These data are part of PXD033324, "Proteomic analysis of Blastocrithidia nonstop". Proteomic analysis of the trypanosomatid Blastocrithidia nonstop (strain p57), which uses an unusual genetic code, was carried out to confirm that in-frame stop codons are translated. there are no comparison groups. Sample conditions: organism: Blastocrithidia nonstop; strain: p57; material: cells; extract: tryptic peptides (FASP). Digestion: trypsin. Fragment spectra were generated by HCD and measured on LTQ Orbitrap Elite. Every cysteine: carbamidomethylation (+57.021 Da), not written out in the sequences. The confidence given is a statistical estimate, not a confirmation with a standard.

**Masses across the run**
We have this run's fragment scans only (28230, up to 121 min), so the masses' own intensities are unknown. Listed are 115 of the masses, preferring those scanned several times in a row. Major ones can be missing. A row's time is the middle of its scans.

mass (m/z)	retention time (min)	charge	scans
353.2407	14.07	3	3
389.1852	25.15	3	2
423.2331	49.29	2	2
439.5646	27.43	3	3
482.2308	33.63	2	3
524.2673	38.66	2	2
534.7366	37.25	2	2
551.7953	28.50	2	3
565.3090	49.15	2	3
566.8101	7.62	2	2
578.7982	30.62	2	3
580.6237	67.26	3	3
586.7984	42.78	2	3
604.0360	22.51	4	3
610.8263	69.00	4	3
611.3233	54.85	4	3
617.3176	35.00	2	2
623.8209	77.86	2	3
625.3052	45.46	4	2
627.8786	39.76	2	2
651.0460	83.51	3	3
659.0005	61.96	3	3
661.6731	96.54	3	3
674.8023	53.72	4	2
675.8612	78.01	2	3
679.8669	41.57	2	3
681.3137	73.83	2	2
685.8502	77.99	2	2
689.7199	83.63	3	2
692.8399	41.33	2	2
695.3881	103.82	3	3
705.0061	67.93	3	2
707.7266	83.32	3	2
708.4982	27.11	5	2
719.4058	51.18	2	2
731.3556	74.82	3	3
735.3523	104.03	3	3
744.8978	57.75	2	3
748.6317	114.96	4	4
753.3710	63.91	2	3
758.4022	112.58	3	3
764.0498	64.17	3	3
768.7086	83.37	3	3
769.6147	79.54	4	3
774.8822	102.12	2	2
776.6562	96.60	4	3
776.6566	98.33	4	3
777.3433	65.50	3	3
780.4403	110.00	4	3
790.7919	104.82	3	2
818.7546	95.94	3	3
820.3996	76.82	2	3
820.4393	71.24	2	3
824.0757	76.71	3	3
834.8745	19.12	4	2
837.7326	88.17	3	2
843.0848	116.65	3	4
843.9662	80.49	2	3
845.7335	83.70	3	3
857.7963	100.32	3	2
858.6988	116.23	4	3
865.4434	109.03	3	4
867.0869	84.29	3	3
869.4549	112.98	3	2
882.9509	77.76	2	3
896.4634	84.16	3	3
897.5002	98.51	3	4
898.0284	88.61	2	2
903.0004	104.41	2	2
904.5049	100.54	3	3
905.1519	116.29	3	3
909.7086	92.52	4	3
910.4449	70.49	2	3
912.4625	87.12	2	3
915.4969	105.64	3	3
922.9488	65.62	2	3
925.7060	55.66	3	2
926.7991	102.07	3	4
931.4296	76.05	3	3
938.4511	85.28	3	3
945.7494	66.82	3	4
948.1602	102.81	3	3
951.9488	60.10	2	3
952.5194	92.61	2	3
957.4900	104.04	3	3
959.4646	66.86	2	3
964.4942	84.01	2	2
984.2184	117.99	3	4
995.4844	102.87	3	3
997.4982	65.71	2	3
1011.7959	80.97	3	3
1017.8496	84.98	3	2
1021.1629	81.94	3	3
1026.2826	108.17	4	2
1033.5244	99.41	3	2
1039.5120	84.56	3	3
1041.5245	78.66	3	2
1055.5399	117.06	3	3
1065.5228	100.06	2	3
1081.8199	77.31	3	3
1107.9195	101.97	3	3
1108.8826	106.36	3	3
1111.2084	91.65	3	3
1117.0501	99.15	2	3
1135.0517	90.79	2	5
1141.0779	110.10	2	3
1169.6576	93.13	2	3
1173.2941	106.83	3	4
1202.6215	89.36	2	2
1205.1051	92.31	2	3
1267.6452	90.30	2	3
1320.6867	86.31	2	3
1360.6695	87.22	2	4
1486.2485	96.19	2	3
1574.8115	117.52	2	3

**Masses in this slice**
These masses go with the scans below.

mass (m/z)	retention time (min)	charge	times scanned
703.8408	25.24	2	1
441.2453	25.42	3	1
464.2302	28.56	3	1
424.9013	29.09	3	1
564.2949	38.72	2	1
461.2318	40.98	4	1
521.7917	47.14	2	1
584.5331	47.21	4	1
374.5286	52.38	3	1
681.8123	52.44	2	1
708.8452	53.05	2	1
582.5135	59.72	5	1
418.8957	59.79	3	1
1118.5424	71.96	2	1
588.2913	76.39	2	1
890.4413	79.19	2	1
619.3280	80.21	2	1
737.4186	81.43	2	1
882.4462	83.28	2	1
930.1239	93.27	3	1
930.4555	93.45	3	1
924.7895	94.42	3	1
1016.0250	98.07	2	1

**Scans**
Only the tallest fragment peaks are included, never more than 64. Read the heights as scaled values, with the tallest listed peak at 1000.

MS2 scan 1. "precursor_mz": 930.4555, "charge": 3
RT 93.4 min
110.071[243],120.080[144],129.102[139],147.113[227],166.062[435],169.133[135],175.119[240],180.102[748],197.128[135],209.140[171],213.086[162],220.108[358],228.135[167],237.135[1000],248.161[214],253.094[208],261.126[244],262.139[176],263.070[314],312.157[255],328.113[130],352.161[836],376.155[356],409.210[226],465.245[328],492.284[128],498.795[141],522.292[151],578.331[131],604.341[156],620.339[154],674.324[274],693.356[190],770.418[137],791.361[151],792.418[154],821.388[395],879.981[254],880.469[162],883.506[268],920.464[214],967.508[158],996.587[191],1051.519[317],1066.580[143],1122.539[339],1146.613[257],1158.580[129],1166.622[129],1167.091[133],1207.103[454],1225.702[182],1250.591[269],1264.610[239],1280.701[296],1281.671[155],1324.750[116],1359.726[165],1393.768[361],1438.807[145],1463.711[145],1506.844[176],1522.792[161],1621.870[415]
Ion assignments:
147.113,y1
248.161,y2
492.284,y4
620.339,y5
1146.613,y10
1359.726,y12
1522.792,y13
1051.519,y18++
1158.580,y20++
1207.103,y21++
1264.610,y22++
261.126,b2
376.155,b3
129.102,y1-H2O
197.128,b2-CH4SO
312.157,b3-CH4SO
409.210,b4-CH4SO
328.113,int(DPD)
352.161,int(VDH)
110.071,imm H
Candidate: IM(ox)DPDVIDVDHYNVAQDIVQMLTK as its M+1 isotope (probable)

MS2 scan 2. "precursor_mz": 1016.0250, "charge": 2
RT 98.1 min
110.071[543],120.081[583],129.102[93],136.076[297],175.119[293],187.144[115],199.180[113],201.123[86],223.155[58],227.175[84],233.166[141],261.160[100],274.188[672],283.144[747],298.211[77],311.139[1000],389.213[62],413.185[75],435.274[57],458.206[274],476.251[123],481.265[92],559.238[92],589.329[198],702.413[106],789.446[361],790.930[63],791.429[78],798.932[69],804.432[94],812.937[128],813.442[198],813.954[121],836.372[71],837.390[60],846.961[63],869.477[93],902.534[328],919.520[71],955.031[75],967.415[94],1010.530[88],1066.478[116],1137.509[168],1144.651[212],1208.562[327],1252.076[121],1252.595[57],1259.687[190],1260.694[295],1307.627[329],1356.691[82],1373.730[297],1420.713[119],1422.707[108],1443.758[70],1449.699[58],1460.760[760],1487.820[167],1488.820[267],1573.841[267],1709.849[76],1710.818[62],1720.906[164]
Ion assignments:
175.119,y1
274.188,y2
389.213,y3
476.251,y4
589.329,y5
702.413,y6
789.446,y7
902.534,y8
1144.651,y10
1259.687,y11
1373.730,y12
1460.760,y13
1573.841,y14
1720.906,y15
311.139,b2
458.206,b3
1356.691,y12-NH3
283.144,a2
199.180,int(LL-CO)
201.123,int(LS)
227.175,int(LL)
233.166,int(FL-CO)
261.160,int(FL)
120.081,imm F
136.076,imm Y
Candidate: FYFLSNDELLSILSDVR (secure)

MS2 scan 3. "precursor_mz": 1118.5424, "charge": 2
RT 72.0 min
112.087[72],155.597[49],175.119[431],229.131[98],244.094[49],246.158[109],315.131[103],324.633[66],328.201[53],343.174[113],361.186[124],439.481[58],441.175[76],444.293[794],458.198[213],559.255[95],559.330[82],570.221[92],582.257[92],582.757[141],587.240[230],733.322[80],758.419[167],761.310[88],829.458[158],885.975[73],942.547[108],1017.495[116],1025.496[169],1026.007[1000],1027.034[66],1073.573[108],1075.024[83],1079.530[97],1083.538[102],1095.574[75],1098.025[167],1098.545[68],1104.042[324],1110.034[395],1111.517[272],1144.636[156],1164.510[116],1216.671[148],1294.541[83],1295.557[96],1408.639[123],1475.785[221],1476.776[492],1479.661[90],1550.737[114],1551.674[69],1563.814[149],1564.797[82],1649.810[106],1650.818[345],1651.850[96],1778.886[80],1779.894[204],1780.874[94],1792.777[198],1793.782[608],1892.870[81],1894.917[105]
Ion assignments:
175.119,y1
246.158,y2
444.293,y4
559.330,y5
758.419,y7
829.458,y8
942.547,y9
1073.573,y10
1144.636,y11
1475.785,y14
1649.810,y16
1778.886,y17
1025.496,y19++
343.174,b3
458.198,b4
587.240,b5
761.310,b7
582.257,b11++
1294.541,b12
1792.777,b17
229.131,y2-NH3
328.201,y3-NH3
441.175,b4-NH3
570.221,b5-NH3
1110.034,prec-NH3++
244.094,int(QD)
315.131,int(AQD)
112.087,imm R-NH3
Candidate: ADRDESSPYAAMLAAQDVVAR (probable)

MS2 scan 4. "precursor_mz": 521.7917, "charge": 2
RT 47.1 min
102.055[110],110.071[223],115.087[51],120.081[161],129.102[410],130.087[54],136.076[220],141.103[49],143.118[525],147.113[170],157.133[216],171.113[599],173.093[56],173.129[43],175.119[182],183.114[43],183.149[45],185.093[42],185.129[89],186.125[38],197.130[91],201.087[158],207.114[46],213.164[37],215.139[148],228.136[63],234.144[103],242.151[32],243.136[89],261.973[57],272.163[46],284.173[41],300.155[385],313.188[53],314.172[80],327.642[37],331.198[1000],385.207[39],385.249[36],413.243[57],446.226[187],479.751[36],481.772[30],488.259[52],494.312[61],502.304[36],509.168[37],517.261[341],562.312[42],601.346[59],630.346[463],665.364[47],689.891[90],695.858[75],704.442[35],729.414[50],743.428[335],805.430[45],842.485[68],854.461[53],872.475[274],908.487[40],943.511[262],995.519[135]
Ion assignments:
147.113,y1
234.144,y2
331.198,y3
446.226,y4
517.261,y5
630.346,y6
743.428,y7
872.475,y8
943.511,y9
171.113,b2
300.155,b3
413.243,b4
129.102,y1-H2O
130.087,y1-NH3
313.188,y3-H2O
314.172,y3-NH3
854.461,y8-H2O
143.118,a2
272.163,a3
157.133,int(IA-CO)
173.093,int(AE-CO)
185.093,int(PS)
185.129,int(IA)
201.087,int(AE)
215.139,int(EI-CO)
243.136,int(EI)
102.055,imm E
Candidate: VAEIIADPSK (secure)

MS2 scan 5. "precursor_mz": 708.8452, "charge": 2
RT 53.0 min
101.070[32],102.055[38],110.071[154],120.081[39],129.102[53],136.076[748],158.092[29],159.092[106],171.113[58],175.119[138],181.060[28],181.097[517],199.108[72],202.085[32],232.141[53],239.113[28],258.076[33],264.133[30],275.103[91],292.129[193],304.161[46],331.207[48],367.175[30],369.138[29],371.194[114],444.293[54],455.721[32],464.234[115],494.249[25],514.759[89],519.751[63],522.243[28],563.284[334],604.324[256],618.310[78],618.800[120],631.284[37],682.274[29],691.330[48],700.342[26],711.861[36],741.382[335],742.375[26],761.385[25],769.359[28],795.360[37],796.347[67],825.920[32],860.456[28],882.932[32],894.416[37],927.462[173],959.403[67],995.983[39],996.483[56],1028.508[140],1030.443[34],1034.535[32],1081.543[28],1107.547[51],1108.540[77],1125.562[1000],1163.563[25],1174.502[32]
Ion assignments:
175.119,y1
232.141,y2
331.207,y3
444.293,y4
604.324,y5
741.382,y6
371.194,y6++
927.462,y7
464.234,y7++
1028.508,y8
514.759,y8++
1125.562,y9
563.284,y9++
292.129,b2
158.092,y1-NH3
455.721,y7-NH3++
1107.547,y9-H2O
1108.540,y9-NH3
618.310,y10-H2O++
618.800,y10-NH3++
275.103,b2-NH3
795.360,b6-H2O
796.347,b6-NH3
264.133,a2
171.113,int(PT-CO)
181.097,int(PT-H2O)
199.108,int(PT)
522.243,int(PTWH)
682.274,int(PTWHC)
101.070,imm Q
110.071,imm H
136.076,imm Y
159.092,imm W
Candidate: YQPTWHCIVGR (secure)

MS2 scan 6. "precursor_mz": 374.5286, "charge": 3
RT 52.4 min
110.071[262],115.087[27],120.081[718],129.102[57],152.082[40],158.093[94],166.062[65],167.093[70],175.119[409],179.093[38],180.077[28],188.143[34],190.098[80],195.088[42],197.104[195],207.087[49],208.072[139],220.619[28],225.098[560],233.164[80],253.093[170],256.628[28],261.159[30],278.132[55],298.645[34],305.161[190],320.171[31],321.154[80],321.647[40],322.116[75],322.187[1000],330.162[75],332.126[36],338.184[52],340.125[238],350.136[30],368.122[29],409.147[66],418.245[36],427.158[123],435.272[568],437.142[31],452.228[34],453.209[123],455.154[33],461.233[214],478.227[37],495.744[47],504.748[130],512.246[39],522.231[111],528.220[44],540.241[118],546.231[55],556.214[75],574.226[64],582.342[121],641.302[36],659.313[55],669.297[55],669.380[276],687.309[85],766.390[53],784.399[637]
Ion assignments:
175.119,y1
322.187,y2
435.272,y3
582.342,y4
784.399,y6
461.233,y7++
338.184,b3
453.209,b4
540.241,b5
687.309,b6
158.093,y1-NH3
305.161,y2-NH3
418.245,y3-NH3
766.390,y6-H2O
452.228,y7-H2O++
320.171,b3-H2O
522.231,b5-H2O
669.297,b6-H2O
512.246,a5
659.313,a6
225.098,int(HD-CO)
233.164,int(FI-CO)
253.093,int(HD)
261.159,int(FI)
322.116,int(HDS-H2O)
332.126,int(DSF-H2O)
340.125,int(HDS)
350.136,int(DSF)
110.071,imm H
120.081,imm F
Candidate: VTHDSFIFR (secure)

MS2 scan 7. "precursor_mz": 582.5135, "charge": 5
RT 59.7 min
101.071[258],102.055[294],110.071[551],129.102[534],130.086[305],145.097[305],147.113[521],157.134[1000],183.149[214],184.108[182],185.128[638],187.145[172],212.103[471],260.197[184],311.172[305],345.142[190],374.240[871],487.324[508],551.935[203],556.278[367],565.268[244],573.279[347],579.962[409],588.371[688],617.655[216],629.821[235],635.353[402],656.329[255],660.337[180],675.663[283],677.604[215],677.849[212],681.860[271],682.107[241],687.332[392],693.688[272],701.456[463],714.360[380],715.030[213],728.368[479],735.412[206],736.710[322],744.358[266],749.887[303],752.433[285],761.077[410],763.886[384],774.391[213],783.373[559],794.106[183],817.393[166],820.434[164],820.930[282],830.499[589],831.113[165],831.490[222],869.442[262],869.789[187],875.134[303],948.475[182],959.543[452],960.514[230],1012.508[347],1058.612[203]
Ion assignments:
147.113,y1
260.197,y2
374.240,y4
487.324,y5
588.371,y6
701.456,y7
830.499,y8
959.543,y9
1058.612,y10
635.353,y12++
761.077,y20+++
794.106,y21+++
875.134,y23+++
185.128,b2
820.434,b14++
617.655,b16+++
693.688,b18+++
736.710,b19+++
774.391,b20+++
129.102,y1-H2O
130.086,y1-NH3
157.134,a2
184.108,int(PN-CO)
212.103,int(PN)
311.172,int(PNV)
345.142,int(TDQ)
101.071,imm Q
102.055,imm E
110.071,imm H
820.930,b14++ 13C
Candidate: LATDQVHVHRPTFHPNVEELTLGGIK (secure)

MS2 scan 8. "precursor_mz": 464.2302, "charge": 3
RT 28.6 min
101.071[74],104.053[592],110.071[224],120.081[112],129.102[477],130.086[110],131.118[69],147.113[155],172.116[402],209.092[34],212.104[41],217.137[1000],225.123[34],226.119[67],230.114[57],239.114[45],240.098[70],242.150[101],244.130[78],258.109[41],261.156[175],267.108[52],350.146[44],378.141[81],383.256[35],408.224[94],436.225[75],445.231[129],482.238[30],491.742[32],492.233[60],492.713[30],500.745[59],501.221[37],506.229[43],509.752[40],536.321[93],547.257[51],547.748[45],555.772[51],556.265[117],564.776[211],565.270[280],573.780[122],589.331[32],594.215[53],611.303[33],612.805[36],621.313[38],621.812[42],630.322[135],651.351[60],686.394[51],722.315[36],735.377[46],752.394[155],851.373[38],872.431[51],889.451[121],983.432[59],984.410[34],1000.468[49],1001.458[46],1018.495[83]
Ion assignments:
147.113,y1
261.156,y2
408.224,y3
536.321,y4
651.351,y5
752.394,y6
889.451,y7
445.231,y7++
1018.495,y8
509.752,y8++
573.780,y9++
630.322,y10++
492.233,b8++
129.102,y1-H2O
130.086,y1-NH3
244.130,y2-NH3
872.431,y7-NH3
436.225,y7-H2O++
500.745,y8-H2O++
564.776,y9-H2O++
565.270,y9-NH3++
621.313,y10-H2O++
621.812,y10-NH3++
217.137,a2
230.114,int(QE-CO)
239.114,int(HT)
240.098,int(QE-H2O)
242.150,int(IQ)
258.109,int(QE)
267.108,int(EH)
482.238,int(HTDK)
101.071,imm Q
104.053,imm M
110.071,imm H
120.081,imm F
Candidate: MIQEHTDKFNK (secure)

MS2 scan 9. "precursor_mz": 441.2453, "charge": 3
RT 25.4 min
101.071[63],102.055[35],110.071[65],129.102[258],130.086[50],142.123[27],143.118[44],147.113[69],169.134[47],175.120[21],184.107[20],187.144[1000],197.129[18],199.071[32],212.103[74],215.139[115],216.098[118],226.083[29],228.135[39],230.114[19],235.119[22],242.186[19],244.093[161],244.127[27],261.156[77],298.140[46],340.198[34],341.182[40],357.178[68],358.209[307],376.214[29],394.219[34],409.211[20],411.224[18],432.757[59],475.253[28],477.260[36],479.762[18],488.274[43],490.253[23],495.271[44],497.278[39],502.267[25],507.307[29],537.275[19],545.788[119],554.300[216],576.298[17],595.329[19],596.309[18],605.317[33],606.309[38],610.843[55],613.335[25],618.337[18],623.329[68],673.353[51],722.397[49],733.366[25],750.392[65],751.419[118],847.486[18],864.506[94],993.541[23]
Ion assignments:
147.113,y1
261.156,y2
358.209,y3
495.271,y4
623.329,y5
751.419,y6
376.214,y6++
864.506,y7
432.757,y7++
993.541,y8
497.278,y8++
554.300,y9++
610.843,y10++
215.139,b2
129.102,y1-H2O
130.086,y1-NH3
244.127,y2-NH3
340.198,y3-H2O
341.182,y3-NH3
477.260,y4-H2O
847.486,y7-NH3
488.274,y8-H2O++
545.788,y9-NH3++
197.129,b2-H2O
187.144,a2
184.107,int(PN-CO)
212.103,int(PN)
216.098,int(NE-CO)
226.083,int(NE-H2O)
228.135,int(LN)
235.119,int(HP)
242.186,int(LK)
244.093,int(NE)
357.178,int(LNE)
394.219,int(KQH)
507.307,int(LKQH)
101.071,imm Q
102.055,imm E
110.071,imm H
Candidate: TLNELKQHPNK (secure)

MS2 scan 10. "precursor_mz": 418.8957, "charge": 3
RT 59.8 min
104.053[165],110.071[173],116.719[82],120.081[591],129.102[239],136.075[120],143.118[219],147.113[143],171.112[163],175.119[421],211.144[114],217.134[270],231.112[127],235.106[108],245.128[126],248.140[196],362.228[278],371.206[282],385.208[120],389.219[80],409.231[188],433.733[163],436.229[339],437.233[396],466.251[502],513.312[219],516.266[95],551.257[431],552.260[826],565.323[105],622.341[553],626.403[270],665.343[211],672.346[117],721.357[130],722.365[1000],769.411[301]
Ion assignments:
175.119,y1
409.231,y3
466.251,y4
565.323,y5
622.341,y6
769.411,y7
385.208,y7++
433.733,y8++
389.219,b3
371.206,b3-H2O
672.346,b6-H2O
248.140,a2
110.071,imm H
120.081,imm F
Candidate: QFIPFGVGPHR (secure)

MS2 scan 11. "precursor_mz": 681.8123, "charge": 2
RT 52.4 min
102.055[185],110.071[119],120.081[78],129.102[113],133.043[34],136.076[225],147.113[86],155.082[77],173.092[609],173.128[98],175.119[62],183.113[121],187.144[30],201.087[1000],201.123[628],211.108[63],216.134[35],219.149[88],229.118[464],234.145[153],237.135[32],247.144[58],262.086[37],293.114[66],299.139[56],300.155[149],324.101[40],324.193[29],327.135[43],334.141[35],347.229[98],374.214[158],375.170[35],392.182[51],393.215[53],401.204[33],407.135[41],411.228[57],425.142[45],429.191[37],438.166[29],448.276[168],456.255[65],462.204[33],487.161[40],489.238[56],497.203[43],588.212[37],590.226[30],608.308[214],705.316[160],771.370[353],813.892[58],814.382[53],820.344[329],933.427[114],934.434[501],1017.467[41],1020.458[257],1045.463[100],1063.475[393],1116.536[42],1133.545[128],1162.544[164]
Ion assignments:
147.113,y1
234.145,y2
347.229,y3
448.276,y4
608.308,y5
771.370,y6
934.434,y7
1063.475,y8
1162.544,y9
201.087,b2
300.155,b3
129.102,y1-H2O
216.134,y2-H2O
1045.463,y8-H2O
173.092,a2
173.128,int(LS-CO)
183.113,int(LS-H2O)
201.123,int(LS)
211.108,int(EV-H2O)
229.118,int(EV)
262.086,int(CT)
293.114,int(EY)
299.139,int(YY-CO)
324.101,int(YC)
327.135,int(YY)
375.170,int(CTL)
392.182,int(VEY)
462.204,int(CTLS)
487.161,int(YYC)
588.212,int(YYCT)
102.055,imm E
133.043,imm C(cam)
136.076,imm Y
Candidate: AEVEYYCTLSK (secure)

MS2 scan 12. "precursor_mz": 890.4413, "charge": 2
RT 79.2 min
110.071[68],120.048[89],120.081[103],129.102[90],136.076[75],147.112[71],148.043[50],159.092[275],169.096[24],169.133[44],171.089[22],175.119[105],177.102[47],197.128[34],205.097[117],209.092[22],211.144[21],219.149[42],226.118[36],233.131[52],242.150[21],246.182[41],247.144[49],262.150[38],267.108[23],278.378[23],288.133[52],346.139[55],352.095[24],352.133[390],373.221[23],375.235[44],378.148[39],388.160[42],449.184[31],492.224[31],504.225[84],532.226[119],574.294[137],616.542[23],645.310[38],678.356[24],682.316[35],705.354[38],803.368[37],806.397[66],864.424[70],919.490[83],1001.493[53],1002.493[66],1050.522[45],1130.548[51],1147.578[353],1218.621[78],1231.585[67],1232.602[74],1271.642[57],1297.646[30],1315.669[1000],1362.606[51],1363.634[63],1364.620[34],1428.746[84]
Ion assignments:
175.119,y1
375.235,y3
705.354,y6
806.397,y7
919.490,y8
1050.522,y9
1147.578,y10
574.294,y10++
1218.621,y11
1315.669,y12
1428.746,y13
205.097,b2
352.133,b3
1130.548,y10-NH3
1297.646,y12-H2O
288.133,b3-CH4SO
177.102,a2
169.096,int(PA)
211.144,int(LP)
120.081,imm F
Candidate: GFM(ox)LPAPMLTNTDVTR (secure)

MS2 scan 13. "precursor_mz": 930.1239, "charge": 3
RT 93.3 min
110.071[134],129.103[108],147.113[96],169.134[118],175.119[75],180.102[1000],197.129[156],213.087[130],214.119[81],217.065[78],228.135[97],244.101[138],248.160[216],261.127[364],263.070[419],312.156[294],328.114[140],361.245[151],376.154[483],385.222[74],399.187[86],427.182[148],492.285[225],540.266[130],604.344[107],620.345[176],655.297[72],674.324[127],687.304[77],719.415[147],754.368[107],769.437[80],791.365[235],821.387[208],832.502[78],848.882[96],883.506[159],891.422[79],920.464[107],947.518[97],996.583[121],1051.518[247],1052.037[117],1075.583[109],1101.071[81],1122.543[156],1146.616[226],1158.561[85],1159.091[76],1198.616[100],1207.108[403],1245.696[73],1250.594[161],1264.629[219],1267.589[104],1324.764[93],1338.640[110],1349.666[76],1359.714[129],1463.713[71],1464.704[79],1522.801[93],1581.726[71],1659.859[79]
Ion assignments:
147.113,y1
248.160,y2
361.245,y3
492.285,y4
620.345,y5
719.415,y6
832.502,y7
947.518,y8
1075.583,y9
1146.616,y10
1245.696,y11
1359.714,y12
1522.801,y13
1659.859,y14
1051.518,y18++
1101.071,y19++
1207.108,y21++
1264.629,y22++
261.127,b2
376.154,b3
687.304,b6
129.103,y1-H2O
197.129,b2-CH4SO
312.156,b3-CH4SO
848.882,b15-NH3++
213.087,int(DP)
214.119,int(NV)
228.135,int(VQ)
263.070,int(M(ox)D)
328.114,int(DPD)
427.182,int(DPDV)
540.266,int(PDVID)
110.071,imm H
Candidate: IM(ox)DPDVIDVDHYNVAQDIVQMLTK (secure)

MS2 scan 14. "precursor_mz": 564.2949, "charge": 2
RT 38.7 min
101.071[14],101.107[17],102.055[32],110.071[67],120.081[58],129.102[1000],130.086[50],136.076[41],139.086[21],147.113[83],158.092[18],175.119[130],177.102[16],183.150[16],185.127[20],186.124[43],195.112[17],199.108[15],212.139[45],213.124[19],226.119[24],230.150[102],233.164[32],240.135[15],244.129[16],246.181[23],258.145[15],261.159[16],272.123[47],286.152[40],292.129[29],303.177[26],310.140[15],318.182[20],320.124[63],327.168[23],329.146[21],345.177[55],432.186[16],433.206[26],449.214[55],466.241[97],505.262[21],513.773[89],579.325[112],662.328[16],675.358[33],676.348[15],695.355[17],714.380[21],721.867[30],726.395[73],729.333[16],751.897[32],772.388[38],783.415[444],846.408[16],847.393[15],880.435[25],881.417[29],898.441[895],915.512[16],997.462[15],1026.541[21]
Ion assignments:
175.119,y1
303.177,y2
466.241,y3
579.325,y4
726.395,y5
783.415,y6
898.441,y7
1026.541,y8
513.773,y8++
230.150,b2
345.177,b3
158.092,y1-NH3
286.152,y2-NH3
449.214,y3-NH3
880.435,y7-H2O
881.417,y7-NH3
505.262,y8-NH3++
212.139,b2-H2O
213.124,b2-NH3
327.168,b3-H2O
233.164,int(FI-CO)
244.129,int(KD)
261.159,int(FI)
292.129,int(YQ)
318.182,int(GFI)
320.124,int(DGF)
433.206,int(DGFI)
101.071,imm Q
101.107,imm K
120.081,imm F
136.076,imm Y
Candidate: TKDGFIYQR (secure)

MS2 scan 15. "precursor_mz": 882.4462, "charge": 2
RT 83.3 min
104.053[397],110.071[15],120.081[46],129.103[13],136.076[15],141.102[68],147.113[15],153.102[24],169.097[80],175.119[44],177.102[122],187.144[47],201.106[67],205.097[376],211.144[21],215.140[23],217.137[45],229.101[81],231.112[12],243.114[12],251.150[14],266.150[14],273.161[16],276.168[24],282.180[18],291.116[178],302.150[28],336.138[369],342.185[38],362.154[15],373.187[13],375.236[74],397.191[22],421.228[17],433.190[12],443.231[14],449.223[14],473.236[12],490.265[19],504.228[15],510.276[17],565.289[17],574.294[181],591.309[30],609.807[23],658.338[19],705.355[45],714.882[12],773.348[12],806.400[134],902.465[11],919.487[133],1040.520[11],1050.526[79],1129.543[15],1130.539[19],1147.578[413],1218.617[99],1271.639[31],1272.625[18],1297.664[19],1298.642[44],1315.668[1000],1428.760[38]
Against scan 12, the neutral mass is about 15.99 Da lighter. Recurring here: scan 12's y7, y8, y9, y10, y10++, y11, y12 and y13. Moved by the same mass: scan 12's b3 to 336.138.
Ion assignments:
175.119,y1
276.168,y2
375.236,y3
490.265,y4
591.309,y5
705.355,y6
806.400,y7
919.487,y8
1050.526,y9
1147.578,y10
574.294,y10++
1218.617,y11
609.807,y11++
1315.668,y12
658.338,y12++
1428.760,y13
714.882,y13++
205.097,b2
336.138,b3
449.223,b4
473.236,y4-NH3
902.465,y8-NH3
565.289,y10-H2O++
1297.664,y12-H2O
1298.642,y12-NH3
177.102,a2
421.228,a4
141.102,int(PA-CO)
169.097,int(PA)
187.144,int(LT-CO)
201.106,int(PM-CO)
211.144,int(LP)
215.140,int(LT)
229.101,int(PM)
266.150,int(PAP)
282.180,int(LPA)
342.185,int(MLP)
397.191,int(PAPM)
443.231,int(PMLT)
510.276,int(PAPML)
104.053,imm M
120.081,imm F
Candidate: GFMLPAPMLTNTDVTR (secure)

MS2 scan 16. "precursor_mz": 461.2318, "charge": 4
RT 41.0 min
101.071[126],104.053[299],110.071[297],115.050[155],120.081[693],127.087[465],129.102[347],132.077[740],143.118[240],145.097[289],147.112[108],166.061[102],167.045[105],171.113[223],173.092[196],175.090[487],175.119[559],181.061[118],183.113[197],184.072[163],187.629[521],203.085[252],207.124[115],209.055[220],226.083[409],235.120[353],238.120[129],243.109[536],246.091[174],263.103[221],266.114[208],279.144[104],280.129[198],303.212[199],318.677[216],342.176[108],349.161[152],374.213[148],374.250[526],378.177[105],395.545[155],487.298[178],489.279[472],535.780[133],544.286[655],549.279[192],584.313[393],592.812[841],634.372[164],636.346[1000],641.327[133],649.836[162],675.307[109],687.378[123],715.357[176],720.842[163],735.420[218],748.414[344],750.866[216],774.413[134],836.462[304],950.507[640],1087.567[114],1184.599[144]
Ion assignments:
175.119,y1
303.212,y2
374.250,y3
187.629,y3++
489.279,y4
636.346,y5
318.677,y5++
735.420,y6
836.462,y7
950.507,y8
1087.567,y9
544.286,y9++
592.812,y10++
395.545,y10+++
649.836,y11++
715.357,y12++
750.866,y13++
243.109,b2
342.176,b3
641.327,y11-NH3++
226.083,b2-NH3
143.118,int(VA-CO)
171.113,int(VA)
175.090,int(AM-CO)
203.085,int(AM)
207.124,int(PH-CO)
235.120,int(PH)
246.091,int(MN)
263.103,int(FD)
349.161,int(NPH)
549.279,int(PHNTV)
101.071,imm Q
104.053,imm M
110.071,imm H
120.081,imm F
Candidate: NQVAMNPHNTVFDAKR (secure)

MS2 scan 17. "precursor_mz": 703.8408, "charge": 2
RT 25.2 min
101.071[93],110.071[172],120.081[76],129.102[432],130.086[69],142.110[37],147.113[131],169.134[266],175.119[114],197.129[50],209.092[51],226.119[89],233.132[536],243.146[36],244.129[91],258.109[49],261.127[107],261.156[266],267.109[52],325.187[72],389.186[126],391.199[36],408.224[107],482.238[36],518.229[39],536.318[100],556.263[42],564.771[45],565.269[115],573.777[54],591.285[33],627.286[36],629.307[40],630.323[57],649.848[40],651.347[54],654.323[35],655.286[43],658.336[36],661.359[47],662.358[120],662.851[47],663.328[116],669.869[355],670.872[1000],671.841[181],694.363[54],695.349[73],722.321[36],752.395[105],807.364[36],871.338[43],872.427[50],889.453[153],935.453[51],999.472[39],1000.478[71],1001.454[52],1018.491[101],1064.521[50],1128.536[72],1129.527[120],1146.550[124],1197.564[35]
Compared with scan 8, the neutral mass is about 16.00 Da heavier. The peaks in common include that scan's y2, y3, y4, y5, y6, y7, y8 and y10++.
Ion assignments:
147.113,y1
261.156,y2
408.224,y3
536.318,y4
651.347,y5
752.395,y6
889.453,y7
1018.491,y8
1146.550,y9
630.323,y10++
261.127,b2
389.186,b3
518.229,b4
655.286,b5
129.102,y1-H2O
130.086,y1-NH3
243.146,y2-H2O
244.129,y2-NH3
391.199,y3-NH3
872.427,y7-NH3
1000.478,y8-H2O
1129.527,y9-NH3
565.269,y9-NH3++
197.129,b2-CH4SO
325.187,b3-CH4SO
591.285,b5-CH4SO
807.364,b7-CH4SO
935.453,b8-CH4SO
233.132,a2
671.841,prec-CH4SO++
258.109,int(QE)
267.109,int(EH)
482.238,int(HTDK)
101.071,imm Q
110.071,imm H
120.081,imm F
Candidate: M(ox)IQEHTDKFNK (secure)

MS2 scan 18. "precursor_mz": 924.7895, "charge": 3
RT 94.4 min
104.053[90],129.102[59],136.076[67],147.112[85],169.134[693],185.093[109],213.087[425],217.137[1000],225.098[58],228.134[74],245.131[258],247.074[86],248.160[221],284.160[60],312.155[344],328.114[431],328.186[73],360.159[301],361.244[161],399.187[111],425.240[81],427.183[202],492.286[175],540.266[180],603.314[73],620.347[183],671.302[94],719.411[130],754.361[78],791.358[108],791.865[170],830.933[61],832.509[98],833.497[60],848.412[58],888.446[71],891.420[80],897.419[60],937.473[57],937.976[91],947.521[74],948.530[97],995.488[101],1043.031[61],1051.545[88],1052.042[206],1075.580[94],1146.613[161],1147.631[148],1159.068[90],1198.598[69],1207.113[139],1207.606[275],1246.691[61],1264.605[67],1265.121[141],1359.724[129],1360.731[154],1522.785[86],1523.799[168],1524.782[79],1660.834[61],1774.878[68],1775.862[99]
Against scan 13, this peptide measures about 16.00 Da lighter. Shared peaks include that scan's y7, y8, y9, y10, y12, y13, y21++ and y22++. Moved by the same mass: that scan's b2 to 245.131, b3 to 360.159, b6 to 671.302.
Ion assignments:
147.112,y1
248.160,y2
361.244,y3
492.286,y4
620.347,y5
719.411,y6
832.509,y7
947.521,y8
1075.580,y9
1146.613,y10
1359.724,y12
1522.785,y13
1774.878,y15
937.473,y16++
1051.545,y18++
1207.113,y21++
1264.605,y22++
245.131,b2
360.159,b3
671.302,b6
129.102,y1-H2O
603.314,y5-NH3
1043.031,y18-NH3++
1198.598,y21-NH3++
217.137,a2
185.093,int(DP-CO)
213.087,int(DP)
228.134,int(VQ)
247.074,int(MD)
312.155,int(PDV)
328.114,int(DPD)
328.186,int(DVI)
425.240,int(PDVI)
427.183,int(DPDV)
540.266,int(PDVID)
104.053,imm M
136.076,imm Y
937.976,y16++ 13C
1052.042,y18++ 13C
1207.606,y21++ 13C
1360.731,y12 13C
Candidate: IMDPDVIDVDHYNVAQDIVQMLTK (secure)

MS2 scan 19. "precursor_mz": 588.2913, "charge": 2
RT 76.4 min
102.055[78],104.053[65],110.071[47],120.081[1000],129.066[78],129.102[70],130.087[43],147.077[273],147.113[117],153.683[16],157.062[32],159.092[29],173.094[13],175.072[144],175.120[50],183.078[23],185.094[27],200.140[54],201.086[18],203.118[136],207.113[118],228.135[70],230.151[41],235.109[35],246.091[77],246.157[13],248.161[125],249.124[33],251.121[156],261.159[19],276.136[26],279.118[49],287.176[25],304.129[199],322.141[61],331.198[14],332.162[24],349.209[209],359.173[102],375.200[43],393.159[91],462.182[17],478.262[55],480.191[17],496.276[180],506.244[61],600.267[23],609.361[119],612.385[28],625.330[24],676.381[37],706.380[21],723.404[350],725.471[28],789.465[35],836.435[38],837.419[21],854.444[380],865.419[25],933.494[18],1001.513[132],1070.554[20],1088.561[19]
Ion assignments:
147.113,y1
248.161,y2
349.209,y3
496.276,y4
609.361,y5
723.404,y6
854.444,y7
1001.513,y8
175.072,b2
322.141,b3
129.102,y1-H2O
130.087,y1-NH3
230.151,y2-H2O
331.198,y3-H2O
478.262,y4-H2O
706.380,y6-NH3
836.435,y7-H2O
837.419,y7-NH3
157.062,b2-H2O
304.129,b3-H2O
147.077,a2
200.140,int(NL-CO)
207.113,int(SF-CO)
228.135,int(NL)
235.109,int(SF)
246.091,int(MN)
249.124,int(FT)
251.121,int(FM-CO)
261.159,int(LF)
279.118,int(FM)
359.173,int(MNL)
375.200,int(NLF)
393.159,int(FMN)
480.191,int(SFMN)
506.244,int(FMNL)
104.053,imm M
120.081,imm F
Candidate: SSFMNLFTTK (secure)

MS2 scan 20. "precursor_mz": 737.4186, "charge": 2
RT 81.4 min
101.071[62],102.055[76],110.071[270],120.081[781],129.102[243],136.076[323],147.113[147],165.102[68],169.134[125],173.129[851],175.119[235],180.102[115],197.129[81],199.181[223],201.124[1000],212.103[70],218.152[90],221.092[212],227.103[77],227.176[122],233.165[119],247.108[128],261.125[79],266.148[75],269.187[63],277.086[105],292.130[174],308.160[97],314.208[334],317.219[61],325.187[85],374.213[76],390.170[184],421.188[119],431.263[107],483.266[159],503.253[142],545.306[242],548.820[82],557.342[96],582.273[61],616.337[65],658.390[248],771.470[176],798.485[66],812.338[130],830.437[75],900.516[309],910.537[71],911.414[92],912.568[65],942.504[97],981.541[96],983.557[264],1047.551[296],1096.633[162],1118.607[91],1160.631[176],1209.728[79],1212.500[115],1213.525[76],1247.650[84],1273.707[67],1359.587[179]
Ion assignments:
147.113,y1
218.152,y2
317.219,y3
431.263,y4
545.306,y5
658.390,y6
771.470,y7
900.516,y8
1047.551,y9
1160.631,y10
1273.707,y11
201.124,b2
314.208,b3
129.102,y1-H2O
983.557,y9-CH4SO
1096.633,y10-CH4SO
1209.728,y11-CH4SO
173.129,a2
374.213,int(IIM(ox))
390.170,int(IM(ox)E)
503.253,int(IIM(ox)E)
102.055,imm E
Candidate: TVIIM(ox)ELINNVAK (secure)

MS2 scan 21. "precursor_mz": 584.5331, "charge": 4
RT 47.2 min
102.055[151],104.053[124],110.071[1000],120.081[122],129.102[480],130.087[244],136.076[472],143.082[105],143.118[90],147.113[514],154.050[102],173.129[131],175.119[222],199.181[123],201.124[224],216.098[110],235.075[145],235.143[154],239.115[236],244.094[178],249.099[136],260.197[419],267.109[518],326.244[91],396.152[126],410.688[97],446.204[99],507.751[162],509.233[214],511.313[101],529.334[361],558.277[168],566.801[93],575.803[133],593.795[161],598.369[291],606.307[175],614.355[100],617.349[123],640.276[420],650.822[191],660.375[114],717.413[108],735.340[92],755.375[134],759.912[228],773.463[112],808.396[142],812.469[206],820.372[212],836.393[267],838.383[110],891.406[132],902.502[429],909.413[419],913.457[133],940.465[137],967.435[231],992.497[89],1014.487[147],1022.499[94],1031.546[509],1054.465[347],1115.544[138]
Ion assignments:
147.113,y1
511.313,y4
755.375,y6
913.457,y8
1014.487,y9
507.751,y9++
1115.544,y10
558.277,y10++
593.795,y11++
650.822,y12++
808.396,y15++
129.102,y1-H2O
130.087,y1-NH3
235.143,a2
102.055,imm E
110.071,imm H
136.076,imm Y
Candidate: VYETNLSDLNATTGTEDAHRK (probable)

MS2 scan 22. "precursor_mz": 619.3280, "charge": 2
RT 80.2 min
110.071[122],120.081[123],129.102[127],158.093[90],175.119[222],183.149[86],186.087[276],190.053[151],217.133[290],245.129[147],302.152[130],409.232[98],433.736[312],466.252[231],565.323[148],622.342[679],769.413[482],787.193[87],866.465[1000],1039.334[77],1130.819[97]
Compared with scan 10, the neutral mass is about 17.02 Da lighter. Shared peaks include scan 10's y1, y3, y4, y5, y6, y7 and y8++.
Ion assignments:
175.119,y1
409.232,y3
466.252,y4
565.323,y5
622.342,y6
769.413,y7
866.465,y8
433.736,y8++
158.093,y1-NH3
217.133,int(PF-CO)
245.129,int(PF)
302.152,int(PFG)
110.071,imm H
120.081,imm F
Candidate: (pyro)-QFIPFGVGPHR (secure)

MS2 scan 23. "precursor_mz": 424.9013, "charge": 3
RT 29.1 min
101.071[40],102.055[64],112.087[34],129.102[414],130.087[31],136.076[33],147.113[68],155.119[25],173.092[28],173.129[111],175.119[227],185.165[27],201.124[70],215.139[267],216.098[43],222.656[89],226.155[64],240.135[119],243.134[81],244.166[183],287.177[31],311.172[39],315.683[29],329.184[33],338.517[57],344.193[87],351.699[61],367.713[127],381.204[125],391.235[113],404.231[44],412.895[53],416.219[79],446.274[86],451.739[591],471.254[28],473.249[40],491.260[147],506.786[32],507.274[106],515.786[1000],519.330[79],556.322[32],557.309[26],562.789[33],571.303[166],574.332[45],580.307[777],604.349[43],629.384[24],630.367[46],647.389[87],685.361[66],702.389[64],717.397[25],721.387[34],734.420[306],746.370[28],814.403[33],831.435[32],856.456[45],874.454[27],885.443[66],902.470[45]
Ion assignments:
175.119,y1
446.274,y4
574.332,y5
702.389,y7
351.699,y7++
856.456,y9
471.254,b5
556.322,y5-H2O
557.309,y5-NH3
685.361,y7-NH3
101.071,imm Q
112.087,imm R-NH3
Candidate: TKSPGPGAQSALR as its M+3 isotope (favoured)

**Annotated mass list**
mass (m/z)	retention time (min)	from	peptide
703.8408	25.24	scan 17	M(ox)IQEHTDKFNK
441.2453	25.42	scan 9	TLNELKQHPNK
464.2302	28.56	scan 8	MIQEHTDKFNK
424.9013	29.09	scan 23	TKSPGPGAQSALR as its M+3 isotope (uncertain)
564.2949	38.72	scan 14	TKDGFIYQR
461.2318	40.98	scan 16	NQVAMNPHNTVFDAKR
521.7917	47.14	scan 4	VAEIIADPSK
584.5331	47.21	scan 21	VYETNLSDLNATTGTEDAHRK
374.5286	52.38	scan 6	VTHDSFIFR
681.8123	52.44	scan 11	AEVEYYCTLSK
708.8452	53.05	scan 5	YQPTWHCIVGR
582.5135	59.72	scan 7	LATDQVHVHRPTFHPNVEELTLGGIK
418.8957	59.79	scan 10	QFIPFGVGPHR
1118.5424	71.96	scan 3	ADRDESSPYAAMLAAQDVVAR
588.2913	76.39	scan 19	SSFMNLFTTK
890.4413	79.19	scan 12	GFM(ox)LPAPMLTNTDVTR
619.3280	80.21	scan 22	(pyro)-QFIPFGVGPHR
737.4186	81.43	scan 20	TVIIM(ox)ELINNVAK
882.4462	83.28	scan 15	GFMLPAPMLTNTDVTR
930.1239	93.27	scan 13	IM(ox)DPDVIDVDHYNVAQDIVQMLTK
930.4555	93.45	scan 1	IM(ox)DPDVIDVDHYNVAQDIVQMLTK as its M+1 isotope
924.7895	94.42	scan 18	IMDPDVIDVDHYNVAQDIVQMLTK
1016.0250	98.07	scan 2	FYFLSNDELLSILSDVR